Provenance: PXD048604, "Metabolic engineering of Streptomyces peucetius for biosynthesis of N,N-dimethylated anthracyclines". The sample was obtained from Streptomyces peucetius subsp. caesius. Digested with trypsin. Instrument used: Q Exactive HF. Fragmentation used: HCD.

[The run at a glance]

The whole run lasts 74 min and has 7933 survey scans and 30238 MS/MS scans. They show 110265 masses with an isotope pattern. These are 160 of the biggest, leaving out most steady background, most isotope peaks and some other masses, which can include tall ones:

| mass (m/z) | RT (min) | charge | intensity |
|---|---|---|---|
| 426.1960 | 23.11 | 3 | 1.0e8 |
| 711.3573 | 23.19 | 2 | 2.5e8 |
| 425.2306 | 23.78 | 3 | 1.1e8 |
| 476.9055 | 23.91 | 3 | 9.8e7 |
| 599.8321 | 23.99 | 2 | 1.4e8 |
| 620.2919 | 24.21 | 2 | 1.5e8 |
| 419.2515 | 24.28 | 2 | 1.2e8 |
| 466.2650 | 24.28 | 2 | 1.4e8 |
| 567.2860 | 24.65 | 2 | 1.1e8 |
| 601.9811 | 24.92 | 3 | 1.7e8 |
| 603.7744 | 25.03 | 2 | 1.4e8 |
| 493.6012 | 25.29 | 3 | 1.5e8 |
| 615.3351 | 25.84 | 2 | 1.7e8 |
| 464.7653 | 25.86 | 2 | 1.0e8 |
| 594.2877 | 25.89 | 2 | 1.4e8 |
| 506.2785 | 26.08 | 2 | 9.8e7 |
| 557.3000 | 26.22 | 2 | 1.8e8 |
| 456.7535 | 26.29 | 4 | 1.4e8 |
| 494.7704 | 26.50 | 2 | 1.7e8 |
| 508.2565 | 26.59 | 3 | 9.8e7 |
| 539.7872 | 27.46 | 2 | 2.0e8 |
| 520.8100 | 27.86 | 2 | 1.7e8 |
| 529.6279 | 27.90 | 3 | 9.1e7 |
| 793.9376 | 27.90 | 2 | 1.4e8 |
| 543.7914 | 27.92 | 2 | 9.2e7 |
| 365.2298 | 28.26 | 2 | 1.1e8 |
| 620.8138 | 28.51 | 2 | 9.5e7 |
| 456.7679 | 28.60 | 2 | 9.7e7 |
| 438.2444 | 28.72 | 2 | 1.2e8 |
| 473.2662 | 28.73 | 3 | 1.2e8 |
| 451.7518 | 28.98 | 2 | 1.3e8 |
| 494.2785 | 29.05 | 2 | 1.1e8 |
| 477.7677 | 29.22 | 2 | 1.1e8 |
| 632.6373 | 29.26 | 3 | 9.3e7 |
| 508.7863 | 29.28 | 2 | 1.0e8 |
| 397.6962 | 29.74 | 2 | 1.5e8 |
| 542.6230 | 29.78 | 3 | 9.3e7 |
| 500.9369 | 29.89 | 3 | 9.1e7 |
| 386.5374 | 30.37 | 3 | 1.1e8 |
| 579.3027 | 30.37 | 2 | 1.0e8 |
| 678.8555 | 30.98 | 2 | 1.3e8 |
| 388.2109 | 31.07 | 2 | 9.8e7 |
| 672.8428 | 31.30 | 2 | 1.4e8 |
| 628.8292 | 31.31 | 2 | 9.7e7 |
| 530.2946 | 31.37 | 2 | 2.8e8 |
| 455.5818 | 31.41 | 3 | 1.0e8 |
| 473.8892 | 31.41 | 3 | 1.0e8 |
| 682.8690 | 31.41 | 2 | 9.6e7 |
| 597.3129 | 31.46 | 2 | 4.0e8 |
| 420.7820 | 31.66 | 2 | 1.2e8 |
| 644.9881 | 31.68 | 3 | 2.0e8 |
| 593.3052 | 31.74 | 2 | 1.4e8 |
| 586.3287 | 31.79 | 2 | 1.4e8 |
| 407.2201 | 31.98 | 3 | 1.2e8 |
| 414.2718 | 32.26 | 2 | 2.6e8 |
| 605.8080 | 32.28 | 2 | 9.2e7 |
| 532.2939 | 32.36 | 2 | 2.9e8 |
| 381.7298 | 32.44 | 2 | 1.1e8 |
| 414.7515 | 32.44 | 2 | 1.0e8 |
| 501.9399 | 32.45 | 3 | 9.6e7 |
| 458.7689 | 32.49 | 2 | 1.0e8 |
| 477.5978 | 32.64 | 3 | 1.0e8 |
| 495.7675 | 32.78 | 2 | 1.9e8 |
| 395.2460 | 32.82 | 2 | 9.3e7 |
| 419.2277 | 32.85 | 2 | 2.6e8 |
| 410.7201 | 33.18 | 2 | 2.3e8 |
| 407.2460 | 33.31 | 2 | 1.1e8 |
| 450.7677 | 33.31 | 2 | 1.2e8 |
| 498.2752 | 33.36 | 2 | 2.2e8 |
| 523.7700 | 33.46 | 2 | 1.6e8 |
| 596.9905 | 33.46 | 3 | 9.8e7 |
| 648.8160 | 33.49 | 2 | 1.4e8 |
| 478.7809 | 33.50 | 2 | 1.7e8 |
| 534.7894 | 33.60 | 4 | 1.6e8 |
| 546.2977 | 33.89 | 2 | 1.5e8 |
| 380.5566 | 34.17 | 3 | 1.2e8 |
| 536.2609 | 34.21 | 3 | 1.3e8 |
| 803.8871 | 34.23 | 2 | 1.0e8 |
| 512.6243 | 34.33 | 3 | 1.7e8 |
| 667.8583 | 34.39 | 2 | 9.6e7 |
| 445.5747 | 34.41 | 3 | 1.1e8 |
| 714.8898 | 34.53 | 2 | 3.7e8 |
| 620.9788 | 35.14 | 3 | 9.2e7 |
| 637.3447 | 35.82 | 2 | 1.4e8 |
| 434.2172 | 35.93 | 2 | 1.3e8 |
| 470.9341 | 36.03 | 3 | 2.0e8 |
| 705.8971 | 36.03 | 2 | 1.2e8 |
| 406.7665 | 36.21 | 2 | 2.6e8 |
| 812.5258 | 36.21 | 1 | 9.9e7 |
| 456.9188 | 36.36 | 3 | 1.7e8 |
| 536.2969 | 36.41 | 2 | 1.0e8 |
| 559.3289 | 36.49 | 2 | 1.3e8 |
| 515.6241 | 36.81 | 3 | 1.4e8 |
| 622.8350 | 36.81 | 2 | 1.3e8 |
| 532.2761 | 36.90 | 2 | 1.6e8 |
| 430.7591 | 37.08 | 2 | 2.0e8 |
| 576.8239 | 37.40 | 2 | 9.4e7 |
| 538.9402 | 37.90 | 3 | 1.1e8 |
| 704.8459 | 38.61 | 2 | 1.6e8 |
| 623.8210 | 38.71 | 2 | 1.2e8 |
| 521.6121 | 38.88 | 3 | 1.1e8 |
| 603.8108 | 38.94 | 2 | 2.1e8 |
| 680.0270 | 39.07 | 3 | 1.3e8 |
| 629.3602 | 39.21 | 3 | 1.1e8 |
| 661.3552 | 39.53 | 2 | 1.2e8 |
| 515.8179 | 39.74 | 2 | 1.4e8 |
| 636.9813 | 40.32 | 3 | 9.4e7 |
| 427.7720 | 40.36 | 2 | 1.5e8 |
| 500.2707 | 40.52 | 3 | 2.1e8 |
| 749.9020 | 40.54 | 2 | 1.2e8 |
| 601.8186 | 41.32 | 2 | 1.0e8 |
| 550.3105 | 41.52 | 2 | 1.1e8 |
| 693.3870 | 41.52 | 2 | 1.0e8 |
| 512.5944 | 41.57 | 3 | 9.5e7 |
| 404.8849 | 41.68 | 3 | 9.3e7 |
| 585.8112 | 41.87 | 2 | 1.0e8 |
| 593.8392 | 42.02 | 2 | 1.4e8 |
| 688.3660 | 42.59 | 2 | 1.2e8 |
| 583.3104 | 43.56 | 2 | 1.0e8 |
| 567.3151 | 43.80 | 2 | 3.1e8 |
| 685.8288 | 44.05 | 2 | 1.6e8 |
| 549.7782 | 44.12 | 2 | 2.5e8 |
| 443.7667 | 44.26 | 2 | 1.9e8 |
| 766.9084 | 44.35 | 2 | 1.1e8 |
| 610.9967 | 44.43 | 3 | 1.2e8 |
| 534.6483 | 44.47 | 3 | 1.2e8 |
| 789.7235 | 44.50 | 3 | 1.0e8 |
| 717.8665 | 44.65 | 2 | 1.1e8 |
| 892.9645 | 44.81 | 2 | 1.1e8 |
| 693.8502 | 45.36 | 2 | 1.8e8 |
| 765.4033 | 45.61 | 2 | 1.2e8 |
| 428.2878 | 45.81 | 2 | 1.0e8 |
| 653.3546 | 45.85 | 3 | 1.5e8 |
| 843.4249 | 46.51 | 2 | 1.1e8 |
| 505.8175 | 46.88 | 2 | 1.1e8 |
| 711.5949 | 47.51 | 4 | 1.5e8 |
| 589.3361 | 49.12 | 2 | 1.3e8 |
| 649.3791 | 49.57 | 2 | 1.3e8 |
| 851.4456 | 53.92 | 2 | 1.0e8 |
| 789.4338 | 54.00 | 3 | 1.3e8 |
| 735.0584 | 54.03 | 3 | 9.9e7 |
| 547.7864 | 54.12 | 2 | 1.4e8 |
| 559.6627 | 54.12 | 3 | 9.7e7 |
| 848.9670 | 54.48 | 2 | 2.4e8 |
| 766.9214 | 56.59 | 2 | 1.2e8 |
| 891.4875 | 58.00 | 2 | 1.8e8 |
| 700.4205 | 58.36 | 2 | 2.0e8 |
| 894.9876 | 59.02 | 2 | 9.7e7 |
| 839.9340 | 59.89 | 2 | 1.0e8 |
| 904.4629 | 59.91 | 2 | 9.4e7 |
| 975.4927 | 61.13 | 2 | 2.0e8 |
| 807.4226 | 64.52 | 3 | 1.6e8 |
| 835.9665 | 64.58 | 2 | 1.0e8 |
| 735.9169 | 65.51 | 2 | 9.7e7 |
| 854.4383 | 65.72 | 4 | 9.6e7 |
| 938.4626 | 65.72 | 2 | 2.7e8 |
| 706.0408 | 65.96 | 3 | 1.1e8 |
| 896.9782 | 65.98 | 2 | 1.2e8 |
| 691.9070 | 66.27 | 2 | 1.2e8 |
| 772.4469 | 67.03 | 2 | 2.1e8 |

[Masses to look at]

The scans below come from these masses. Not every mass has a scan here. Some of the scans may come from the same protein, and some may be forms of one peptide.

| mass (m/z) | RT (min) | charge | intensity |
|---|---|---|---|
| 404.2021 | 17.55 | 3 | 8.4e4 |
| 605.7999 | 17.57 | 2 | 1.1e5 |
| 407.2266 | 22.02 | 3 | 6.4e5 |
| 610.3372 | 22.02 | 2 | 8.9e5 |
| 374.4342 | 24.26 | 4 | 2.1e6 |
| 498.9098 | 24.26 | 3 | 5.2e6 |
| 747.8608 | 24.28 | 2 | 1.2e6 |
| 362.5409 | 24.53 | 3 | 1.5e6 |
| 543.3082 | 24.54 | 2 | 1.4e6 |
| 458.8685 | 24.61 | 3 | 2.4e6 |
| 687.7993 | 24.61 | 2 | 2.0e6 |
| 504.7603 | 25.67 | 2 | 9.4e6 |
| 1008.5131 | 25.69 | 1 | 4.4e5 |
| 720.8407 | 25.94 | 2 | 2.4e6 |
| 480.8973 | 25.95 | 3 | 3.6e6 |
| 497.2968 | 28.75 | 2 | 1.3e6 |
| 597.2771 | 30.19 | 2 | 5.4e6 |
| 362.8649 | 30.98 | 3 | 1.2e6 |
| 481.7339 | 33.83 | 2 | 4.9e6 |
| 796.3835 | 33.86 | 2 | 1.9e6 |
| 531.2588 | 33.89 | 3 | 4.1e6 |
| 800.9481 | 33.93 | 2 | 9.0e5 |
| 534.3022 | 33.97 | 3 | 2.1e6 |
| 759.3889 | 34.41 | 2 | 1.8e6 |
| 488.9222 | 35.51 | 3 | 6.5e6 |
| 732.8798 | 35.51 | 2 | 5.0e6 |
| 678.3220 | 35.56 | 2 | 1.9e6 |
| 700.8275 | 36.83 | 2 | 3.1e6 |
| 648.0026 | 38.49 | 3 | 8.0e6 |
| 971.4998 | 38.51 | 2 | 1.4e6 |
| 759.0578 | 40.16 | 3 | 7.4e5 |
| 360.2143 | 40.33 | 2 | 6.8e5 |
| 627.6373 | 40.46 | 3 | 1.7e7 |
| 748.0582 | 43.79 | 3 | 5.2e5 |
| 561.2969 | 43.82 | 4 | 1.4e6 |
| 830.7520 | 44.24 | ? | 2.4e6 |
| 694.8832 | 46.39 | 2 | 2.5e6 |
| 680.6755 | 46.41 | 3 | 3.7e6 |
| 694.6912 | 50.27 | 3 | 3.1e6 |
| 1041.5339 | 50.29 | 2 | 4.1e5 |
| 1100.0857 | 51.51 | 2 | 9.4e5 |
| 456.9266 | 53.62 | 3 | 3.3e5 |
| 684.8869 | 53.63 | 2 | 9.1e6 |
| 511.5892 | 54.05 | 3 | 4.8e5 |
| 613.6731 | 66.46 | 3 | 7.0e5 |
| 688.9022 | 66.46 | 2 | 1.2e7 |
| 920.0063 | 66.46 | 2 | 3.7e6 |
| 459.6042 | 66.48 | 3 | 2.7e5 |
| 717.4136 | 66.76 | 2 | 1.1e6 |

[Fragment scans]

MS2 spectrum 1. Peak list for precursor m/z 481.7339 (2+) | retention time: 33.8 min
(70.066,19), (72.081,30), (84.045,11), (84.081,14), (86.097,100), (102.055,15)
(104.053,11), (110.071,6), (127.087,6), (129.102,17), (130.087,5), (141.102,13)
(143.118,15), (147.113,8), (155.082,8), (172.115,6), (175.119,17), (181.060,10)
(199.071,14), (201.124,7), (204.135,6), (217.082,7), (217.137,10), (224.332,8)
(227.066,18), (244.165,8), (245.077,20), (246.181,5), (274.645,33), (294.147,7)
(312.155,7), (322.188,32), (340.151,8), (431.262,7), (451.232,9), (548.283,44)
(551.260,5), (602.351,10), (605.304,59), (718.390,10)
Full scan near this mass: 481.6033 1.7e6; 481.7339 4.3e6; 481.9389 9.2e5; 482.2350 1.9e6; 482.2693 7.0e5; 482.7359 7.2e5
Top hit: EDLGPEFR
Assignment confidence: 99%
Matched peaks:
  70.07 immonium P
  84.05 immonium E-H2O
  86.10 immonium L/I
  102.06 a1
  127.09 int. GP-CO
  155.08 int. GP
  175.12 y1
  217.08 a2
  227.07 b2-H2O
  245.08 b2
  274.65 y4++
  322.19 y2
  340.15 b3-H2O
  451.23 y3
  548.28 y4
  605.30 y5
  718.39 y6

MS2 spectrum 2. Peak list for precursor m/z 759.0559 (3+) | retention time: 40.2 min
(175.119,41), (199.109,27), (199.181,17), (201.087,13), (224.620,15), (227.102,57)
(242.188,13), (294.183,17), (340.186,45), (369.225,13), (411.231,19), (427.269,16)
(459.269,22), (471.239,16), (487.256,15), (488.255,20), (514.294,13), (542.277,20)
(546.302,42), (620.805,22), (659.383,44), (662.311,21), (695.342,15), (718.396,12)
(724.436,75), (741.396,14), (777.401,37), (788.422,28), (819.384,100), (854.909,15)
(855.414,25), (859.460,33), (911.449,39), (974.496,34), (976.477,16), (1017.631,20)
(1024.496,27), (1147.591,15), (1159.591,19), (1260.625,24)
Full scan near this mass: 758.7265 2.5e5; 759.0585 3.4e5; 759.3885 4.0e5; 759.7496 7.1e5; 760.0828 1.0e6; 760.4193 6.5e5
Top hit: LLPELAPAGGDLGRHDEEGTAR with an M+1 precursor
Assignment confidence: 90%
Matched peaks:
  175.12 y1
  199.18 a2
  340.19 int. LPE
  620.81 y11++
  662.31 y6
  819.38 y16++
  854.91 y17++
  855.41 y17++ iso1
  911.45 y18++
  1024.50 y20++

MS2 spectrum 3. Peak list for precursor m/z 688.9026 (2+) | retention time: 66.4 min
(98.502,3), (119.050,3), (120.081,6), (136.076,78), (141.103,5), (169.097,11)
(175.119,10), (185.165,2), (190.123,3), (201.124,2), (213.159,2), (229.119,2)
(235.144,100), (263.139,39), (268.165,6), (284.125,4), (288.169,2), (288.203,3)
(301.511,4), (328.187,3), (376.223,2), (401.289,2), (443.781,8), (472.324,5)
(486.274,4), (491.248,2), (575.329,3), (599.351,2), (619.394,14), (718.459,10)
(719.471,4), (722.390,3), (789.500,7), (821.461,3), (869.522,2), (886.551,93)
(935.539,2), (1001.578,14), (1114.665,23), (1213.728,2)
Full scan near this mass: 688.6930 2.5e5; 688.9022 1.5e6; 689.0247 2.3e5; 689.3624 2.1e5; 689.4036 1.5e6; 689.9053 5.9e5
Top hit: YVLDPAVFAILR
Assignment confidence: 99%
Matched peaks:
  120.08 immonium F
  136.08 immonium Y
  141.10 int. PA-CO
  169.10 int. PA
  175.12 y1
  185.17 int. VL-CO
  201.12 int. LD-CO
  213.16 int. VL
  229.12 int. LD
  235.14 a2
  263.14 b2
  268.17 int. PAV
  284.13 int. DPA
  288.20 y2
  328.19 int. VLD
  376.22 b3
  401.29 y3
  443.78 y8++
  472.32 y4
  486.27 int. PAVFA
  491.25 b4
  599.35 int. PAVFAI
  619.39 y5
  718.46 y6
  789.50 y7
  869.52 y8-NH3
  886.55 y8
  1001.58 y9
  1114.67 y10
  1213.73 y11

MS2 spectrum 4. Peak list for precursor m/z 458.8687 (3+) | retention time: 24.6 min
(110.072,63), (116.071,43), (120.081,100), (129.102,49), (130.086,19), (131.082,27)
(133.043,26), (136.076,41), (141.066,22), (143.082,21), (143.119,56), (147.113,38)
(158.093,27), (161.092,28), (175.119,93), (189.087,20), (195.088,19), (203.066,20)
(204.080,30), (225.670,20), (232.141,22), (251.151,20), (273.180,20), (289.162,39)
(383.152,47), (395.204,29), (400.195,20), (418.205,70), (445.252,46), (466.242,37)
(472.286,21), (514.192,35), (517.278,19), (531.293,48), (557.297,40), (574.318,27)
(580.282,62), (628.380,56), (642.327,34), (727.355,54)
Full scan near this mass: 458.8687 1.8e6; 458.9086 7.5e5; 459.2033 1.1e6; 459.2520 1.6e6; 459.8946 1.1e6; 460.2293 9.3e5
Top hit: HGMGMSDQIENR
Assignment confidence: 99%
Matched peaks:
  110.07 immonium H
  158.09 y1-NH3
  175.12 y1
  195.09 b2
  289.16 y2
  383.15 b4
  400.20 y3-H2O
  418.21 y3
  514.19 b5
  531.29 y4
  642.33 y5-NH3

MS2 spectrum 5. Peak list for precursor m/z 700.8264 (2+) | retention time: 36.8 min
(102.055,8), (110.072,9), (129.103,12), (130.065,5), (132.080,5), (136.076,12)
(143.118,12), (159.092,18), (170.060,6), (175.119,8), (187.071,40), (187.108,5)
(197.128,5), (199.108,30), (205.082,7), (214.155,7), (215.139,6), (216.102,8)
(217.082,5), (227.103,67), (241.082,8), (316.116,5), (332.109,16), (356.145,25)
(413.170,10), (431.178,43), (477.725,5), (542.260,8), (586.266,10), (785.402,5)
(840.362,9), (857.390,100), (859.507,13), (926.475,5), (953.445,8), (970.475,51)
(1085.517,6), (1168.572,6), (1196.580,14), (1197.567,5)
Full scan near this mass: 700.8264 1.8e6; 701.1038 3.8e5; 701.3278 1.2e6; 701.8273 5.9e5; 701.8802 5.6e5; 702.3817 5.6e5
Top hit: WENRVGDLPEEG
Assignment confidence: 90%
Matched peaks:
  102.06 immonium E
  159.09 immonium W
  187.07 y2-H2O
  199.11 int. PE-CO
  205.08 y2
  227.10 int. PE
  316.12 y3-H2O
  356.15 int. PEE
  413.17 y4-H2O
  431.18 y4
  840.36 b7-NH3
  857.39 b7
  953.45 b8-NH3
  970.48 b8
  1085.52 y10
  1168.57 a10
  1196.58 b10

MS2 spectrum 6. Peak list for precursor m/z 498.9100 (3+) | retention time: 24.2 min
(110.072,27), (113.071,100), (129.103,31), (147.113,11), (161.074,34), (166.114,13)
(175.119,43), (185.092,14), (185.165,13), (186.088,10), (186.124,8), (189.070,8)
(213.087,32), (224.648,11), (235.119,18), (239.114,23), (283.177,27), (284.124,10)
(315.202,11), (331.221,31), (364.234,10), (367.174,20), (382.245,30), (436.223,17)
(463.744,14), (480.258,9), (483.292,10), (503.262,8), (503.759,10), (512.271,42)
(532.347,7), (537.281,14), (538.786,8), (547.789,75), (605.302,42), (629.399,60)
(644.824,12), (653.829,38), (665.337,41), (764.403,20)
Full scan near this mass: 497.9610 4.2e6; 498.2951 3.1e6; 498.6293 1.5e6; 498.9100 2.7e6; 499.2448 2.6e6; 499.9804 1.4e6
Top hit: GMPDAPHTEIDRR
Assignment confidence: 99%
Matched peaks:
  110.07 immonium H
  161.07 a2
  166.11 y2++
  175.12 y1
  185.09 int. PD-CO
  189.07 b2
  213.09 int. PD
  235.12 int. PH
  284.12 int. PDA
  331.22 y2
  436.22 y11+++
  463.74 y7++
  503.26 y8-H2O++
  503.76 y8-NH3++
  512.27 y8++
  538.79 y9-H2O++
  547.79 y9++
  605.30 y10++
  644.82 y11-H2O++
  653.83 y11++
Further peaks fit a co-eluting peptide: THQIGQVVPGKVTK (3+, m/z 497.96): y1 147.11, b2 239.11, b3 367.17, b4 480.26, y5 532.35, b5 537.28, y6 629.40, b6 665.34, b7 764.40

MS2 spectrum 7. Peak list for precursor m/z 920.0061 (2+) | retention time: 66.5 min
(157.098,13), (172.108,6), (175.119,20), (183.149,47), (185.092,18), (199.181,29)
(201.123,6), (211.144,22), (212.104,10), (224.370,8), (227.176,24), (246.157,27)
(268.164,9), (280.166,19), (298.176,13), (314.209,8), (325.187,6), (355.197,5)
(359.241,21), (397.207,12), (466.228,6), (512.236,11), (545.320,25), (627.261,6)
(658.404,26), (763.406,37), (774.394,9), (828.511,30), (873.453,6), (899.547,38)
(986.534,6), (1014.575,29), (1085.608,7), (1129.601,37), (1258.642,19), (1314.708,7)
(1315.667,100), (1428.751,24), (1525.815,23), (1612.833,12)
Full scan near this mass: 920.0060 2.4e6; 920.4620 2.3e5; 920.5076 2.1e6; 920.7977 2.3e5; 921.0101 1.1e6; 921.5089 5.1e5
Top hit: LLSPLGEDDAGILWLAR
Assignment confidence: 99%
Matched peaks:
  157.10 int. SP-CO
  175.12 y1
  183.15 int. PL-CO
  185.09 int. SP
  199.18 a2
  201.12 int. LS
  211.14 int. PL
  227.18 b2
  246.16 y2
  268.16 int. PLG
  280.17 int. LSP-H2O
  298.18 int. LSP
  314.21 b3
  355.20 int. SPLG
  359.24 y3
  397.21 int. PLGE
  512.24 int. PLGED
  545.32 y4
  627.26 int. PLGEDD
  658.40 y5
  763.41 y14++
  828.51 y7
  899.55 y8
  1014.58 y9
  1129.60 y10
  1258.64 y11
  1315.67 y12
  1428.75 y13
  1525.82 y14
  1612.83 y15

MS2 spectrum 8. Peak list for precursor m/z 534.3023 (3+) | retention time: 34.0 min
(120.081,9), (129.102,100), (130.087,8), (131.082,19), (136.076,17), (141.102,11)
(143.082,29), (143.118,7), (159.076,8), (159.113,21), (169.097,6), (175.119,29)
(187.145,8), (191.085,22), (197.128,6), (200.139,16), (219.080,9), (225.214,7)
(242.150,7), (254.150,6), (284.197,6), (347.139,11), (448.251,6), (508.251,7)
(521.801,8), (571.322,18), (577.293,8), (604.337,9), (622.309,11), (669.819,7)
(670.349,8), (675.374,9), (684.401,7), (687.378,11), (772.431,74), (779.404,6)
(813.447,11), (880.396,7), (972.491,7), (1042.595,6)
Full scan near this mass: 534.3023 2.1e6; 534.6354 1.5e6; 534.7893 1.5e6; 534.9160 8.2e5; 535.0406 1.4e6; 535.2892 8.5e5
Top hit: SMQLVAAKPAGASTLR
Assignment confidence: 90%
Matched peaks:
  175.12 y1
  191.09 a2
  219.08 b2
  242.15 int. VAA
  284.20 int. LVA
  347.14 b3
  521.80 y11++
  604.34 y6
  675.37 y7
  772.43 y8
  1042.60 y11

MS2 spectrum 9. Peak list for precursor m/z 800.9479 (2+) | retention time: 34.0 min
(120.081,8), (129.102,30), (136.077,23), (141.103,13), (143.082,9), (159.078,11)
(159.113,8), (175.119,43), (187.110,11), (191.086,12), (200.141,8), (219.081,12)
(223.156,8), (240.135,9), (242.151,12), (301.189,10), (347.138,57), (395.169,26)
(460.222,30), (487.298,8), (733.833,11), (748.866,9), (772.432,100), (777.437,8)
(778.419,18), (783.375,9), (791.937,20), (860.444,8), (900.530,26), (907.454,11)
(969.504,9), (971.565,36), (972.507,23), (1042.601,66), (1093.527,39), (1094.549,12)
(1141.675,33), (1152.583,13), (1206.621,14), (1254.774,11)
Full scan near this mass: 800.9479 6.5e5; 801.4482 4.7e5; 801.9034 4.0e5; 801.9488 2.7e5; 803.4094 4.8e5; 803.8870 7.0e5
The same neutral mass as scan 8, at another charge and at about the same time. Shared peaks include that scan's b2, b3, y1, y8 and y11.
Top hit: SMQLVAAKPAGASTLR
Assignment confidence: 99%
Matched peaks:
  143.08 int. AA
  159.08 int. AS
  175.12 y1
  191.09 a2
  200.14 int. AK
  219.08 b2
  242.15 int. QL
  347.14 b3
  460.22 b4
  772.43 y8
  791.94 precursor-H2O++
  900.53 y9
  971.57 y10
  1042.60 y11
  1141.68 y12

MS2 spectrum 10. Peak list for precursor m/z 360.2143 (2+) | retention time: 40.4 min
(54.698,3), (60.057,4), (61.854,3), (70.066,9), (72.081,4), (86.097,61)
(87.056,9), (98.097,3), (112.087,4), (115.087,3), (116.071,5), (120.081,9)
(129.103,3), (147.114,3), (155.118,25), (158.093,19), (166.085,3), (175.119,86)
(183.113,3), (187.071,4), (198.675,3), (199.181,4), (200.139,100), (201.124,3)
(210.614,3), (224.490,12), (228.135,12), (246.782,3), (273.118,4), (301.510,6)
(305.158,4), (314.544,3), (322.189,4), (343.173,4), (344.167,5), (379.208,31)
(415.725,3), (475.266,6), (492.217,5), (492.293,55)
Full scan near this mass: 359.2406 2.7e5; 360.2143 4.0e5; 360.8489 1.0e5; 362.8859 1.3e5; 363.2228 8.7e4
Top hit: no peptide assigned

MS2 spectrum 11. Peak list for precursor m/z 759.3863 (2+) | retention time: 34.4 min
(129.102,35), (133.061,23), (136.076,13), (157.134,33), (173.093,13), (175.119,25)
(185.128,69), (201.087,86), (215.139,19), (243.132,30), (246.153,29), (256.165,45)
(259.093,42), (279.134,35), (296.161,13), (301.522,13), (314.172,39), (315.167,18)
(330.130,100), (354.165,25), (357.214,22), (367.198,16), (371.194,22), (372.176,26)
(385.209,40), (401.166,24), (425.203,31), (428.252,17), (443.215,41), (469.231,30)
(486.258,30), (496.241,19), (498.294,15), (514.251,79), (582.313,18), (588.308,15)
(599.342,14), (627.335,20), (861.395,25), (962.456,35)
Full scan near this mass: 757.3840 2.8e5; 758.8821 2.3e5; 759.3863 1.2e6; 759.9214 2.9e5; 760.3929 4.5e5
Top hit: IEQALTGTDLGGDAR with an M+1 precursor
Assignment confidence: 90%
Close rivals: IEQ(+0.98)ALTGTDLGGDAR - 5%
Matched peaks (best match):
  175.12 y1
  215.14 a2
  243.13 b2
  246.15 y2
  354.17 b3-NH3
  371.19 b3
  425.20 b4-NH3
  588.31 y6
  861.40 y9
  962.46 y10

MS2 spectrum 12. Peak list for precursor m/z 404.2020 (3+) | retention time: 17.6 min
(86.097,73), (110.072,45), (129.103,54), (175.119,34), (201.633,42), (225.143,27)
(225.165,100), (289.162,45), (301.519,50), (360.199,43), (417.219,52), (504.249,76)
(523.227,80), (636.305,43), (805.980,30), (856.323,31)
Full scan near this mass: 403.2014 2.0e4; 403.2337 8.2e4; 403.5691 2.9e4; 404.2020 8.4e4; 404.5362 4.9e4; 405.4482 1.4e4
Top hit: DAHAQIASGAGGR
Assignment confidence: 99%
Matched peaks:
  86.10 immonium L/I
  110.07 immonium H
  175.12 y1
  289.16 y3
  360.20 y4
  417.22 y5
  504.25 y6
  523.23 b5
  636.31 b6

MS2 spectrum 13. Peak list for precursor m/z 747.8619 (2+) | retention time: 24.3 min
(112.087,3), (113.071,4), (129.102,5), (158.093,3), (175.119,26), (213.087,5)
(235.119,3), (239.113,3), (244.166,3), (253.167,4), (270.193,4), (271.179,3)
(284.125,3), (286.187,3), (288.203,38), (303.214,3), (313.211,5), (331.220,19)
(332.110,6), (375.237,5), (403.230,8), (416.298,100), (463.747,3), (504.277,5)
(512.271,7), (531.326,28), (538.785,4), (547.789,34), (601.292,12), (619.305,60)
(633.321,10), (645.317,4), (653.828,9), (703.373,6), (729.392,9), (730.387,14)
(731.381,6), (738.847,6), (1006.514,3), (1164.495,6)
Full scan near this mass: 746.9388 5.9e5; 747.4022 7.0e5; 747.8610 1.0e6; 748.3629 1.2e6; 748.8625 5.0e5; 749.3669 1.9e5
The same neutral mass as scan 6, in a different charge state and at about the same time. Recurring here: scan 6's y1, y2, y7++, y8++, y9++ and y11++.
Top hit: GMPDAPHTEIDRR
Assignment confidence: 99%
Matched peaks:
  112.09 immonium R-NH3
  158.09 y1-NH3
  175.12 y1
  284.13 int. PDA
  313.21 y2-H2O
  331.22 y2
  463.75 y7++
  512.27 y8++
  538.79 y9-H2O++
  547.79 y9++
  645.32 y11-NH3++
  653.83 y11++
  1006.51 y8-NH3
  1164.50 b11

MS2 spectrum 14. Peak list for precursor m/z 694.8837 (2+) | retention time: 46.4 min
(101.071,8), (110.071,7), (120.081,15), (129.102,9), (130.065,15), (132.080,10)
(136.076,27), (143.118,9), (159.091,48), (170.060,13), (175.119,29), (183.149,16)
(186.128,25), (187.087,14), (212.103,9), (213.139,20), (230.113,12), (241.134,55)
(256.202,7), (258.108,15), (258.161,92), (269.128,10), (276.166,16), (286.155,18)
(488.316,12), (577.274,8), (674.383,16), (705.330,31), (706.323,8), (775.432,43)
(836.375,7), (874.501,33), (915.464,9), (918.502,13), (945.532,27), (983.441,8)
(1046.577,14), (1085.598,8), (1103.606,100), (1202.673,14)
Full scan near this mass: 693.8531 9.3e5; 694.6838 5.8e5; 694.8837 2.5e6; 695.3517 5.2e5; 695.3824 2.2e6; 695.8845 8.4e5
Top hit: WVGTAVTGEVTLR
Assignment confidence: 99%
Matched peaks:
  159.09 immonium W
  175.12 y1
  212.10 int. GTA-H2O
  230.11 int. GTA
  258.16 a2
  286.16 b2
  488.32 y4
  674.38 y6
  775.43 y7
  874.50 y8
  945.53 y9
  1046.58 y10
  1085.60 y11-H2O
  1103.61 y11
  1202.67 y12

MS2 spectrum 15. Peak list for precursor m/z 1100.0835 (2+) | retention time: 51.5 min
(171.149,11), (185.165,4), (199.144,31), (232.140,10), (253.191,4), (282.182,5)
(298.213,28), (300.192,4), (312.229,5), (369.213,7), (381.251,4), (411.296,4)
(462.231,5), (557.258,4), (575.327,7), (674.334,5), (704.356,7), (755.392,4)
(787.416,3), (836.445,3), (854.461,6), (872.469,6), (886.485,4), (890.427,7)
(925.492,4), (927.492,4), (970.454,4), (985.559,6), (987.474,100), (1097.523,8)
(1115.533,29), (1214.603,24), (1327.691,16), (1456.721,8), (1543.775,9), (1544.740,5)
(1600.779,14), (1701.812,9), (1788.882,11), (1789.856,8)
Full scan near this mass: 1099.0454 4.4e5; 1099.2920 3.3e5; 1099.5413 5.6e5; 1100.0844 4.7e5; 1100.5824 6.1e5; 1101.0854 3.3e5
Top hit: VVVLSTGSELVQPGEELTEGR
Assignment confidence: 99%
Matched peaks:
  171.15 a2
  199.14 b2
  232.14 y2
  282.18 int. VLS-H2O
  298.21 b3
  300.19 int. VLS
  312.23 int. VVL
  411.30 b4
  462.23 y4
  704.36 y6
  854.46 b9-H2O
  872.47 b9
  890.43 y8
  970.45 y9-NH3
  985.56 b10
  987.47 y9
  1097.52 y10-H2O
  1115.53 y10
  1214.60 y11
  1327.69 y12
  1456.72 y13
  1543.78 y14
  1600.78 y15
  1701.81 y16
  1788.88 y17

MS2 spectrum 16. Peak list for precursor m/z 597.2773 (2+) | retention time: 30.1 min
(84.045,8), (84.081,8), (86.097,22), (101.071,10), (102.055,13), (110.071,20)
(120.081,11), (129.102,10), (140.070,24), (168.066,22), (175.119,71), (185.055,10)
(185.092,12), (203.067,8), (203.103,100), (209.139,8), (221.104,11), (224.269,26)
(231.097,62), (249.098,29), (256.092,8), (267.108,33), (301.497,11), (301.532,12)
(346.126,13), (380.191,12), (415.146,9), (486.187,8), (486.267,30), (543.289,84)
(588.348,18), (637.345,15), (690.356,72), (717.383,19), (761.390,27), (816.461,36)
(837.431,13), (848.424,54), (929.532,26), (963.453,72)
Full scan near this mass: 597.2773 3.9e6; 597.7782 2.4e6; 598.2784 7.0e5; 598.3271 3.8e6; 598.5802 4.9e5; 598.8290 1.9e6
Top hit: TEDSAFGPVDR
Assignment confidence: 99%
Matched peaks:
  84.05 immonium E-H2O
  102.06 immonium E
  120.08 immonium F
  175.12 y1
  185.06 int. DS-H2O
  203.07 int. DS
  203.10 a2
  231.10 b2
  346.13 b3
  415.15 b4-H2O
  486.19 b5-H2O
  486.27 y4
  543.29 y5
  690.36 y6
  761.39 y7
  848.42 y8
  963.45 y9

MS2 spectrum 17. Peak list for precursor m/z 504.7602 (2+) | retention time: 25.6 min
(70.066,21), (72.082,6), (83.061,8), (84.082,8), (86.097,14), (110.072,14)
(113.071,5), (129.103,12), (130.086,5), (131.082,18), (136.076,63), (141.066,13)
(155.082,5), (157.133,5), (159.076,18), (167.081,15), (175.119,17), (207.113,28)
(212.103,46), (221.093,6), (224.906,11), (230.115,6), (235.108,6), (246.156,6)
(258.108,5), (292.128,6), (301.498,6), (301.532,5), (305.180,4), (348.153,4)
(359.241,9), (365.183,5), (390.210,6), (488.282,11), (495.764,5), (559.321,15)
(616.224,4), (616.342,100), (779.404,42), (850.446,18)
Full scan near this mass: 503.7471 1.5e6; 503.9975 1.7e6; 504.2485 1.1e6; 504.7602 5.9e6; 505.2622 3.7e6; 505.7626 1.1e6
Top hit: ASAYGAEIAR
Assignment confidence: 99%
Matched peaks:
  86.10 immonium L/I
  131.08 a2
  136.08 immonium Y
  141.07 b2-H2O
  159.08 b2
  175.12 y1
  207.11 int. AY-CO
  212.10 b3-H2O
  221.09 int. YG
  230.12 b3
  235.11 int. AY
  246.16 y2
  258.11 int. GAE
  292.13 int. AYG
  359.24 y3
  390.21 y7++
  488.28 y4
  559.32 y5
  616.34 y6
  779.40 y7
  850.45 y8

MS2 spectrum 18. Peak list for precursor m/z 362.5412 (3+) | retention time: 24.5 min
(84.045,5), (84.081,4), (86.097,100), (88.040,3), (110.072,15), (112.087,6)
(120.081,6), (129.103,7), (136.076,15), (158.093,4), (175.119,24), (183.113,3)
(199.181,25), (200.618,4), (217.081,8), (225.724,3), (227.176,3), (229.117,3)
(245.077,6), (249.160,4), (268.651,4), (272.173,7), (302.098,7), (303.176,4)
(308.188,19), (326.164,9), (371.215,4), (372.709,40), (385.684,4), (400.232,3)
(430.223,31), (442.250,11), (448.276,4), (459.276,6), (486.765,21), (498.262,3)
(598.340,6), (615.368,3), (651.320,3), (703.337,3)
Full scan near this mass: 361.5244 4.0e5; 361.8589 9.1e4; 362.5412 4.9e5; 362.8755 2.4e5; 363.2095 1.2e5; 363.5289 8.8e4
Top hit: LLDEGVAGRR
Assignment confidence: 99%
Matched peaks:
  84.05 immonium E-H2O
  86.10 immonium L/I
  88.04 immonium D
  112.09 immonium R-NH3
  158.09 y1-NH3
  175.12 y1
  199.18 a2
  217.08 int. DE-CO
  227.18 b2
  229.12 int. LD
  245.08 int. DE
  302.10 int. DEG
  308.19 y6++
  371.22 y3-NH3
  372.71 y7++
  430.22 y8++
  442.25 y4-NH3
  459.28 y4
  486.77 y9++
  598.34 y6-NH3
  615.37 y6

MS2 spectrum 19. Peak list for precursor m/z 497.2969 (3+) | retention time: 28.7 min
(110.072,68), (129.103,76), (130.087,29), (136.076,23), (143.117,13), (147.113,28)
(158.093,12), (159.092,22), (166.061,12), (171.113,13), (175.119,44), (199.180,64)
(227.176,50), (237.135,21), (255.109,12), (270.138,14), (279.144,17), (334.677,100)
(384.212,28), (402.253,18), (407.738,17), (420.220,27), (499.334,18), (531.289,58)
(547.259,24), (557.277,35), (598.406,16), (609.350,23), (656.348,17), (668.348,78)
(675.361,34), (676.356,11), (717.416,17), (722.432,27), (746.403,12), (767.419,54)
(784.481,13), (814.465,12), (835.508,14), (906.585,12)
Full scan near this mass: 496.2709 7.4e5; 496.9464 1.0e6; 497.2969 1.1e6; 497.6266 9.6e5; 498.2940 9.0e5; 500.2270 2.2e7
Top hit: no confident match

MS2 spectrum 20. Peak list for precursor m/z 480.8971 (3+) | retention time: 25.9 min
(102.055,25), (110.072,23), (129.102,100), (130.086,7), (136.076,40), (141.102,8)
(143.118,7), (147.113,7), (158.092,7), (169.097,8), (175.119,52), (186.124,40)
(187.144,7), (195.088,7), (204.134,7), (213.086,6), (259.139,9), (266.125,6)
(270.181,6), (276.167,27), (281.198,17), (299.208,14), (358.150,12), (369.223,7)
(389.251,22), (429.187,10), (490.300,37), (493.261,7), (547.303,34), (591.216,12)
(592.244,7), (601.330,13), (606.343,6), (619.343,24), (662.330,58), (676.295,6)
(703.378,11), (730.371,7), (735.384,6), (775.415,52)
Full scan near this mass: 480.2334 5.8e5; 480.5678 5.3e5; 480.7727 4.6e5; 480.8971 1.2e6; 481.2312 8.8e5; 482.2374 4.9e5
Top hit: YGHAYTEETLTR
Assignment confidence: 99%
Matched peaks:
  102.06 immonium E
  110.07 immonium H
  136.08 immonium Y
  158.09 y1-NH3
  175.12 y1
  186.12 y3-H2O++
  195.09 int. GH
  259.14 y2-NH3
  266.13 int. GHA
  276.17 y2
  358.15 b3
  389.25 y3
  429.19 b4
  490.30 y4
  592.24 b5
  601.33 y5-H2O
  619.34 y5
  730.37 y6-H2O
Further peaks fit a co-eluting peptide: GKLDGIAMR (2+, m/z 480.77): b3 299.21, y5 547.30, y6 662.33, y7 775.42

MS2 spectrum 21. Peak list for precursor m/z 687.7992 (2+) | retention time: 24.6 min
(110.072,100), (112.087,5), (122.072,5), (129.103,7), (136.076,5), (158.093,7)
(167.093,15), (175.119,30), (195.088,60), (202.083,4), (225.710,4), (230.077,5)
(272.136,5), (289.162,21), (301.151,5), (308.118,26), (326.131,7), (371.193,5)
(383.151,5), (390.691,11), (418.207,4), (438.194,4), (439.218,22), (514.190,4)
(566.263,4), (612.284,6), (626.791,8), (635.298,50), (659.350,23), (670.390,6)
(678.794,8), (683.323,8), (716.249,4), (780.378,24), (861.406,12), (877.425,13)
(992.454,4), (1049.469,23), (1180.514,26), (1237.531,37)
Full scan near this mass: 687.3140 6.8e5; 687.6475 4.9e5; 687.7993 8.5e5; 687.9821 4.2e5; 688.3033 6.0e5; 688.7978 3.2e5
Same neutral mass as scan 4, in a different charge state and at about the same time. Shared peaks include scan 4's b2, b4, b5, y1, y2 and y3.
Top hit: HGMGMSDQIENR
Assignment confidence: 99%
Matched peaks:
  110.07 immonium H
  112.09 immonium R-NH3
  158.09 y1-NH3
  167.09 a2
  175.12 y1
  195.09 b2
  272.14 y2-NH3
  289.16 y2
  308.12 b3-H2O
  326.13 b3
  371.19 int. QIE
  383.15 b4
  418.21 y3
  514.19 b5
  659.35 y5
  678.79 precursor-H2O++
  716.25 b7
  861.41 y7
  992.45 y8
  1049.47 y9
  1180.51 y10
  1237.53 y11
Further peaks fit a co-eluting peptide: NDYGSKDFGGAAPPAGENHR (3+, m/z 687.31): b2 230.08, y5 612.28, y6 683.32, y7 780.38, y8 877.43

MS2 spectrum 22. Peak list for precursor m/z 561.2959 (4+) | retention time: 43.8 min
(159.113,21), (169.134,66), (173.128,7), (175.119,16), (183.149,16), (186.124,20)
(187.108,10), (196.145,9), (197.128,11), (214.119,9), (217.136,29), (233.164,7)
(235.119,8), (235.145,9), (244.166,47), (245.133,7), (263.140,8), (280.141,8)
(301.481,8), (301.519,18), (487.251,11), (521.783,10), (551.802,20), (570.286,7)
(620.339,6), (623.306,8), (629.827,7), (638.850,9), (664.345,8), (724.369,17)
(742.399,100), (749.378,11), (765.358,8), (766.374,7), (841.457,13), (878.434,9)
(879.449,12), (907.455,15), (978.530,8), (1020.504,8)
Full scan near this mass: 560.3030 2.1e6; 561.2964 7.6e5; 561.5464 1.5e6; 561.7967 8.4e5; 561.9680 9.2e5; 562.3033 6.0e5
Top hit: LMEAGHDVLGVAAHVPHYVAR
Assignment confidence: 90%
Matched peaks:
  175.12 y1
  217.14 a2
  245.13 b2
  280.14 int. AAH
  638.85 y12++
  742.40 y6
  841.46 y7
  978.53 y8

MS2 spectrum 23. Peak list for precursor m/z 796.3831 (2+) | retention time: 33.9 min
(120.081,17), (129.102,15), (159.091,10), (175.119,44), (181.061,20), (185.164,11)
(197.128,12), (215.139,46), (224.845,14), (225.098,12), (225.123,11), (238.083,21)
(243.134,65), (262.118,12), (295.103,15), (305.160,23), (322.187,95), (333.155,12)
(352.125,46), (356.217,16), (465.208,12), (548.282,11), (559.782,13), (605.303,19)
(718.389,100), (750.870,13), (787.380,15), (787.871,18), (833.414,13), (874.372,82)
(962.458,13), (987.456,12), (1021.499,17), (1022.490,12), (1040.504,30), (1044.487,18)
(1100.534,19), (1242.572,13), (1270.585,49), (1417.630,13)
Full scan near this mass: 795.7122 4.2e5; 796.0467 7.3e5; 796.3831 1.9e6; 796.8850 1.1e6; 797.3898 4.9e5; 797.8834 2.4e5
Compared with scan 1, this peptide measures about 629.30 Da heavier. The peaks in common include scan 1's y1, y2, y4, y5 and y6. Moved by the same mass: that scan's b2 to 874.37 (b7 here).
Top hit: LAC(+57.02)EREDLGPEFR
Assignment confidence: 99%
Matched peaks:
  120.08 immonium F
  175.12 y1
  305.16 y2-NH3
  322.19 y2
  548.28 y4
  559.78 y9++
  605.30 y5
  718.39 y6
  787.38 precursor-H2O++
  787.87 precursor-NH3++
  833.41 y7
  874.37 b7
  962.46 y8
  987.46 b8
  1044.49 b9
  1417.63 b12

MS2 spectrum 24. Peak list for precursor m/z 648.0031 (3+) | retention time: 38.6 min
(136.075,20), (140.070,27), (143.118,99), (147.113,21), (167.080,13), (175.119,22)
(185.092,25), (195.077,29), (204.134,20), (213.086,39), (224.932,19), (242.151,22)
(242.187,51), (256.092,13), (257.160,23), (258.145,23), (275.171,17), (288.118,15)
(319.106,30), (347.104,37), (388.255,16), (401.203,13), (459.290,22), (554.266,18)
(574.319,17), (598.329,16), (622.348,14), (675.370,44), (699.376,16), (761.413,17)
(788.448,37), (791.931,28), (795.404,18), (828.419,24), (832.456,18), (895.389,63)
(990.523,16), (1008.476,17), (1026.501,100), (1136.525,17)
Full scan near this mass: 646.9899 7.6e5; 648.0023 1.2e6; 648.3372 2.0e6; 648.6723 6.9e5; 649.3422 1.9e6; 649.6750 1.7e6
Top hit: ETEPGRGGEIQLTDALQK
Assignment confidence: 99%
Matched peaks:
  147.11 y1
  213.09 b2-H2O
  242.15 int. IQ
  257.16 y2-H2O
  258.15 y2-NH3
  275.17 y2
  288.12 int. TDA
  388.26 y3
  401.20 int. LTDA
  459.29 y4
  554.27 int. PGRGGE
  574.32 y5
  675.37 y6
  788.45 y7
  791.93 y15++
  895.39 b9-H2O
  1008.48 b10-H2O
  1136.53 b11-H2O

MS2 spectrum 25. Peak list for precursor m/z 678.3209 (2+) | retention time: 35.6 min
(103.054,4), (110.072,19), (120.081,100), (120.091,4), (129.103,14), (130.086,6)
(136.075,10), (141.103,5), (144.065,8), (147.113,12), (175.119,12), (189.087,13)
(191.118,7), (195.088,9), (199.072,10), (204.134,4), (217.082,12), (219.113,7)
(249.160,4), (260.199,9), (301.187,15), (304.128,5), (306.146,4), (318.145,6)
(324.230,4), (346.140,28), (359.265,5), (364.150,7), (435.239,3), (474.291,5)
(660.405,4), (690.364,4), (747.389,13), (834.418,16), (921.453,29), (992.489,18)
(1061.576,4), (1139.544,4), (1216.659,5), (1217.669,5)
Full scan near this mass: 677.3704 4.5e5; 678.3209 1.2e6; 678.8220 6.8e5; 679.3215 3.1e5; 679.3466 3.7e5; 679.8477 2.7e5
Top hit: DTFASSGSEDVLK
Assignment confidence: 99%
Matched peaks:
  120.08 immonium F
  129.10 y1-H2O
  130.09 y1-NH3
  147.11 y1
  189.09 a2
  191.12 int. FA-CO
  199.07 b2-H2O
  217.08 b2
  219.11 int. FA
  260.20 y2
  306.15 int. FAS
  346.14 b3-H2O
  359.27 y3
  364.15 b3
  474.29 y4
  690.36 y6
  747.39 y7
  834.42 y8
  921.45 y9
  992.49 y10
  1139.54 y11

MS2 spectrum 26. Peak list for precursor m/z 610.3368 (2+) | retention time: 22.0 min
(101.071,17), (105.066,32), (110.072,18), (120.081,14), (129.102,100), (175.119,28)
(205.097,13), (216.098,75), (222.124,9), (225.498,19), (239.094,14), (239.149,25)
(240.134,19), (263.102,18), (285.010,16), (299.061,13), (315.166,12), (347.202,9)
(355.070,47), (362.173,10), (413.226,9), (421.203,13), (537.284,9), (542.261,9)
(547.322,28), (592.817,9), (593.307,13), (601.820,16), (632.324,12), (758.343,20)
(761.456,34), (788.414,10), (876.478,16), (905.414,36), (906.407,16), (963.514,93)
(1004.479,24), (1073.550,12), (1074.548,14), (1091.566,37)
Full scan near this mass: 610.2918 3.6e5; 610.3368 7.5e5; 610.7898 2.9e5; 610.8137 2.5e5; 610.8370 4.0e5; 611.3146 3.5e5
Top hit: KQSDTITVATR
Assignment confidence: 99%
Matched peaks:
  101.07 immonium Q
  175.12 y1
  239.15 b2-H2O
  240.13 b2-NH3
  347.20 y3
  537.28 y10-H2O++
  542.26 b5-H2O
  547.32 y5
  601.82 precursor-NH3++
  761.46 y7
  876.48 y8
  963.51 y9
  1073.55 y10-H2O
  1074.55 y10-NH3
  1091.57 y10
Further peaks fit a co-eluting peptide: SQVFSEETHR (2+, m/z 610.29): b2 216.10, b3 315.17, y3 413.23, y6 758.34, y7 905.41, y8 1004.48

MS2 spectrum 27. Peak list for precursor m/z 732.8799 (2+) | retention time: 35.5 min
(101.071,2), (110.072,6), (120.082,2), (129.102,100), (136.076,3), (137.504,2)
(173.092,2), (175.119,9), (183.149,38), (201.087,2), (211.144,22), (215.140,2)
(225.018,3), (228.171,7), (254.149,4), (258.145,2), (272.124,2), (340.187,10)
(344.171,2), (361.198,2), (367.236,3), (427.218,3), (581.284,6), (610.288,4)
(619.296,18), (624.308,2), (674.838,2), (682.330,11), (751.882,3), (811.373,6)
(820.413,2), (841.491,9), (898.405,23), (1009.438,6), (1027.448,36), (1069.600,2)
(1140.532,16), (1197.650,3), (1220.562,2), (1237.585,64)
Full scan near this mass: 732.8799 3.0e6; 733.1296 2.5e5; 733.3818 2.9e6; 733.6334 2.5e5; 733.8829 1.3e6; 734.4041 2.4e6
Top hit: VKPLESETGYWR
Assignment confidence: 99%
Matched peaks:
  136.08 immonium Y
  175.12 y1
  211.14 b2-NH3
  228.17 b2
  340.19 int. PLE
  344.17 y2-NH3
  361.20 y2
  427.22 int. PLES
  581.28 y4
  610.29 y10-H2O++
  619.30 y10++
  682.33 y5
  811.37 y6
  898.41 y7
  1009.44 y8-H2O
  1027.45 y8
  1140.53 y9
  1220.56 y10-NH3
  1237.59 y10

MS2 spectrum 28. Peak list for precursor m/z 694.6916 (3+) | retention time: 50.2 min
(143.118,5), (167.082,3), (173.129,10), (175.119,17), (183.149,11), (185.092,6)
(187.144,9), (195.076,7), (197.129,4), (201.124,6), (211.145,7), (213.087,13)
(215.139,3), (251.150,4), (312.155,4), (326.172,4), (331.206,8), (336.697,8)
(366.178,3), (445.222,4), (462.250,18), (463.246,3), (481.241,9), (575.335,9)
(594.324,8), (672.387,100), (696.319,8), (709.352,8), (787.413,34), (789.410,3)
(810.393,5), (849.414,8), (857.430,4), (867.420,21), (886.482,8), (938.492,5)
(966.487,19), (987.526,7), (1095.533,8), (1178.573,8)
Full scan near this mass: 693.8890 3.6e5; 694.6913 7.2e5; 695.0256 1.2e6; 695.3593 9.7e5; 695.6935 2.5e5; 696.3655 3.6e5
Top hit: TLEHLDTGVETVDPIMGVR
Assignment confidence: 99%
Matched peaks:
  173.13 int. TV-CO
  175.12 y1
  183.15 int. PI-CO
  185.09 int. DP-CO
  187.14 a2
  197.13 b2-H2O
  201.12 int. TV
  211.15 int. PI
  213.09 int. DP
  215.14 b2
  251.15 int. HL
  312.16 int. VDP
  326.17 b3-H2O
  331.21 y3
  336.70 y6++
  366.18 int. HLD
  445.22 y4-NH3
  462.25 y4
  481.24 b4
  575.34 y5
  594.32 b5
  672.39 y6
  709.35 b6
  787.41 y7
  810.39 b7
  849.41 b8-H2O
  867.42 b8
  886.48 y8
  938.49 a9
  966.49 b9
  987.53 y9
  1095.53 b10
  1178.57 b11-H2O

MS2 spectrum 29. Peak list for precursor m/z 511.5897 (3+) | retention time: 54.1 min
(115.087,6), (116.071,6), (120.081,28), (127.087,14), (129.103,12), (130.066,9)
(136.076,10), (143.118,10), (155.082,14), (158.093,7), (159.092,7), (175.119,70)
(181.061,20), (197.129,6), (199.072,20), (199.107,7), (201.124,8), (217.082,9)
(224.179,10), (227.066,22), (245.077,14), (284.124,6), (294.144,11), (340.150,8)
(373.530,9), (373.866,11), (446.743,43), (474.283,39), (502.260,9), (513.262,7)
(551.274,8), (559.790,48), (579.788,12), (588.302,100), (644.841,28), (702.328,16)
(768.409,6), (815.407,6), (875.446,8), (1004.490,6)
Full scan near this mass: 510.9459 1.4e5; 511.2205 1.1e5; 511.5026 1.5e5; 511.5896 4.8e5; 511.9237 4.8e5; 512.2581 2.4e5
Against scan 1, this peptide measures about 570.29 Da heavier. The peaks in common include that scan's b2 and y1. Moved by the same mass, divided by the ion's charge: that scan's y4++ to 559.79 (y8++ here).
Top hit: EDLGPEFRDWLR
Assignment confidence: 99%
Matched peaks:
  120.08 immonium F
  127.09 int. GP-CO
  155.08 int. GP
  158.09 y1-NH3
  159.09 immonium W
  175.12 y1
  217.08 a2
  227.07 b2-H2O
  245.08 b2
  284.12 int. GPE
  340.15 b3-H2O
  446.74 y6++
  474.28 y3
  502.26 y7-H2O++
  551.27 y8-NH3++
  559.79 y8++
  579.79 y9-NH3++
  588.30 y9++
  644.84 y10++
  875.45 y6-NH3
  1004.49 y7-NH3

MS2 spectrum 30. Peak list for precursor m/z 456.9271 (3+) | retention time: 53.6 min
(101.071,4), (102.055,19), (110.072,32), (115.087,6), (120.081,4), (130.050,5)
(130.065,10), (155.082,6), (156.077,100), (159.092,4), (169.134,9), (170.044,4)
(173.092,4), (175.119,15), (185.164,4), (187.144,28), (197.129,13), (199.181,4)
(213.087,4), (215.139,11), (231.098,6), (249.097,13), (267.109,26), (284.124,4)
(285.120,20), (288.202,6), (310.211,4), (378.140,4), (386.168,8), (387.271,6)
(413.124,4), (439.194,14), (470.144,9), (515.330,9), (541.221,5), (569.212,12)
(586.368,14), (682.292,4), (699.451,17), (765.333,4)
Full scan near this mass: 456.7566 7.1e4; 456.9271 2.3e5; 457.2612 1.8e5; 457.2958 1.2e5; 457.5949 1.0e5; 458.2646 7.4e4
Top hit: AAPVLWSEQVLR
Assignment confidence: 90%
Matched peaks:
  101.07 immonium Q
  102.06 immonium E
  115.09 a2
  159.09 immonium W
  175.12 y1
  288.20 y2
  387.27 y3
  515.33 y4

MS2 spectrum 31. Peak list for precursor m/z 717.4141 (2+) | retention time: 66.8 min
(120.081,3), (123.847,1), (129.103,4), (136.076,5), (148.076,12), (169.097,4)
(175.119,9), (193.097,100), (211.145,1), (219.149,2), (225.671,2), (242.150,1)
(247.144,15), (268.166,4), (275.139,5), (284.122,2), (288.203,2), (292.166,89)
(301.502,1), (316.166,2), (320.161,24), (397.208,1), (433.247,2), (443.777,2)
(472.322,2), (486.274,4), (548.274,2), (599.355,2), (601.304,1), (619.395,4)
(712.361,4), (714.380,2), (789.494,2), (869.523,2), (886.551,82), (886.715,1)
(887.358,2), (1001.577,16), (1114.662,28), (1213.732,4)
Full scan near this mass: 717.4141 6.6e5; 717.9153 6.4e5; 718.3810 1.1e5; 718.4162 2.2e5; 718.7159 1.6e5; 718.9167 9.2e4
Against scan 3, the neutral mass is about 57.02 Da heavier. The peaks in common include scan 3's y4, y5, y7, y8, y8++, y9, y10 and y11. Shifted by that mass: scan 3's b2 to 320.16, b3 to 433.25, b4 to 548.27.
Top hit: (+57.02)-YVLDPAVFAILR
Assignment confidence: 85%
Matched peaks:
  120.08 immonium F
  136.08 immonium Y
  169.10 int. PA
  175.12 y1
  193.10 a1
  219.15 int. VF-CO
  247.14 int. VF
  268.17 int. PAV
  284.12 int. DPA
  288.20 y2
  292.17 a2
  320.16 b2
  397.21 int. LDPA
  433.25 b3
  443.78 y8++
  472.32 y4
  486.27 int. PAVFA
  548.27 b4
  599.36 int. PAVFAI
  619.40 y5
  789.49 y7
  869.52 y8-NH3
  886.55 y8
  1001.58 y9
  1114.66 y10
  1213.73 y11

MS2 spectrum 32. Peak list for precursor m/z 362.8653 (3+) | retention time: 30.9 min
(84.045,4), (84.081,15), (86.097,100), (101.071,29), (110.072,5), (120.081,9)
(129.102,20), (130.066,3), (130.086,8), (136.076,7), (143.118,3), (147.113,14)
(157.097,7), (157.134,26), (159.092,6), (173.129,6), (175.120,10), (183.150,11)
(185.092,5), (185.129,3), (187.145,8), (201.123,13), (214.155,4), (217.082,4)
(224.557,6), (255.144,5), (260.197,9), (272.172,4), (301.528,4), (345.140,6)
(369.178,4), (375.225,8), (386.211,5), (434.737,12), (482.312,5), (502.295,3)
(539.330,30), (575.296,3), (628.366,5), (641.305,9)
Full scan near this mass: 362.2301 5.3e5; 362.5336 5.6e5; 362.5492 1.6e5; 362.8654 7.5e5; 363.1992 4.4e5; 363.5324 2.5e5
Top hit: unassigned

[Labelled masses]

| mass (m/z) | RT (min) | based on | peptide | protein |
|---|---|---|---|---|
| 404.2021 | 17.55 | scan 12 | DAHAQIASGAGGR | - |
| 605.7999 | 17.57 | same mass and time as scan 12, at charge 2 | DAHAQIASGAGGR | - |
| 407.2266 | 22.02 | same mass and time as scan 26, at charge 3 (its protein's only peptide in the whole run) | KQSDTITVATR | DUF6333 family protein (A0ABY6IBK0) (rests on one peptide) |
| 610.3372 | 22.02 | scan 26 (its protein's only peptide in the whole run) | KQSDTITVATR | DUF6333 family protein (A0ABY6IBK0) (rests on one peptide) |
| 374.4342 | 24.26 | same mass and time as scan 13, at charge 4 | GMPDAPHTEIDRR | - |
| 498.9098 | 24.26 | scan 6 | GMPDAPHTEIDRR | - |
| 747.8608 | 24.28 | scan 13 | GMPDAPHTEIDRR | - |
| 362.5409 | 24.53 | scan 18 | LLDEGVAGRR | - |
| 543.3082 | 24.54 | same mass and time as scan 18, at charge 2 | LLDEGVAGRR | - |
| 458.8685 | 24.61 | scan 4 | HGMGMSDQIENR | argG |
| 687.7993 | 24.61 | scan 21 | HGMGMSDQIENR | argG |
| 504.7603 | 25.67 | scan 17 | ASAYGAEIAR | argG |
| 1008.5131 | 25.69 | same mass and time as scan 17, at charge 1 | ASAYGAEIAR | argG |
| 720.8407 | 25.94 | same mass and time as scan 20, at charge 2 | YGHAYTEETLTR | - |
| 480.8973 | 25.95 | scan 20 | YGHAYTEETLTR | - |
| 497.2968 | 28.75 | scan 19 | unassigned | - |
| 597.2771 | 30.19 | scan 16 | TEDSAFGPVDR | argG |
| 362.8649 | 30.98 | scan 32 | unassigned | - |
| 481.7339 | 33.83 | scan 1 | EDLGPEFR | galU |
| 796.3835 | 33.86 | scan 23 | LAC(+57.02)EREDLGPEFR | galU |
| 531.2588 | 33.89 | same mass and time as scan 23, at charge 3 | LAC(+57.02)EREDLGPEFR | galU |
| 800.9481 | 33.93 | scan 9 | SMQLVAAKPAGASTLR | - |
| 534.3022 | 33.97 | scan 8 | SMQLVAAKPAGASTLR | - |
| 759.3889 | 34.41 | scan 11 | IEQALTGTDLGGDAR with an M+1 precursor | - |
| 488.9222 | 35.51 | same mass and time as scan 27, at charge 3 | VKPLESETGYWR | - |
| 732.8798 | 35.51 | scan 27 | VKPLESETGYWR | - |
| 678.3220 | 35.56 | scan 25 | DTFASSGSEDVLK | - |
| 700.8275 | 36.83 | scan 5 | WENRVGDLPEEG | - |
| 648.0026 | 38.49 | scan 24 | ETEPGRGGEIQLTDALQK | galU |
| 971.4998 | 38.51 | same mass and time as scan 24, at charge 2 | ETEPGRGGEIQLTDALQK | galU |
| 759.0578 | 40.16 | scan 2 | LLPELAPAGGDLGRHDEEGTAR with an M+1 precursor | - |
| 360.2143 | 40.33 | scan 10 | unassigned | - |
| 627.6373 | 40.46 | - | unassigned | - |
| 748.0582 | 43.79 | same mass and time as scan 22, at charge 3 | LMEAGHDVLGVAAHVPHYVAR | - |
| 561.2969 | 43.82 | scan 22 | LMEAGHDVLGVAAHVPHYVAR | - |
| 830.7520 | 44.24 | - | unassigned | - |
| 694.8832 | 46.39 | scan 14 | WVGTAVTGEVTLR | argG |
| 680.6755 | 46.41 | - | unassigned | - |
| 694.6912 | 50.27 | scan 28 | TLEHLDTGVETVDPIMGVR | argG |
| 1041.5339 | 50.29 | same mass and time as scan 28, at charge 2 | TLEHLDTGVETVDPIMGVR | argG |
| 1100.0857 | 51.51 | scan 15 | VVVLSTGSELVQPGEELTEGR | - |
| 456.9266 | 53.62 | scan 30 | AAPVLWSEQVLR | - |
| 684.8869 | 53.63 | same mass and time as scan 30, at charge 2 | AAPVLWSEQVLR | - |
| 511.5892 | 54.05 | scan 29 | EDLGPEFRDWLR | galU |
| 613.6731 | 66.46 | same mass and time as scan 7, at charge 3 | LLSPLGEDDAGILWLAR | - |
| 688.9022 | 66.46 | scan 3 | YVLDPAVFAILR | galU |
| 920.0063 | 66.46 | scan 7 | LLSPLGEDDAGILWLAR | - |
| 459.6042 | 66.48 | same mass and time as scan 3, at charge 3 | YVLDPAVFAILR | galU |
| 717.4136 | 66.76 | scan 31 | (+57.02)-YVLDPAVFAILR | galU |

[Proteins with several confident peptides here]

- Scans 1, 3, 23, 24, 29 and 31: 5 peptides of UTP--glucose-1-phosphate uridylyltransferase (galU, A0ABY6I6N6). These scans cover residues 212-241 and 285-301 of its 308 residues.
- Scans 4, 14, 16, 17, 21 and 28: 5 peptides of Argininosuccinate synthase (argG, A0ABY6IEV7). These scans cover residues 60-69, 206-224, 271-282, 351-363 and 392-402 of its 482 residues.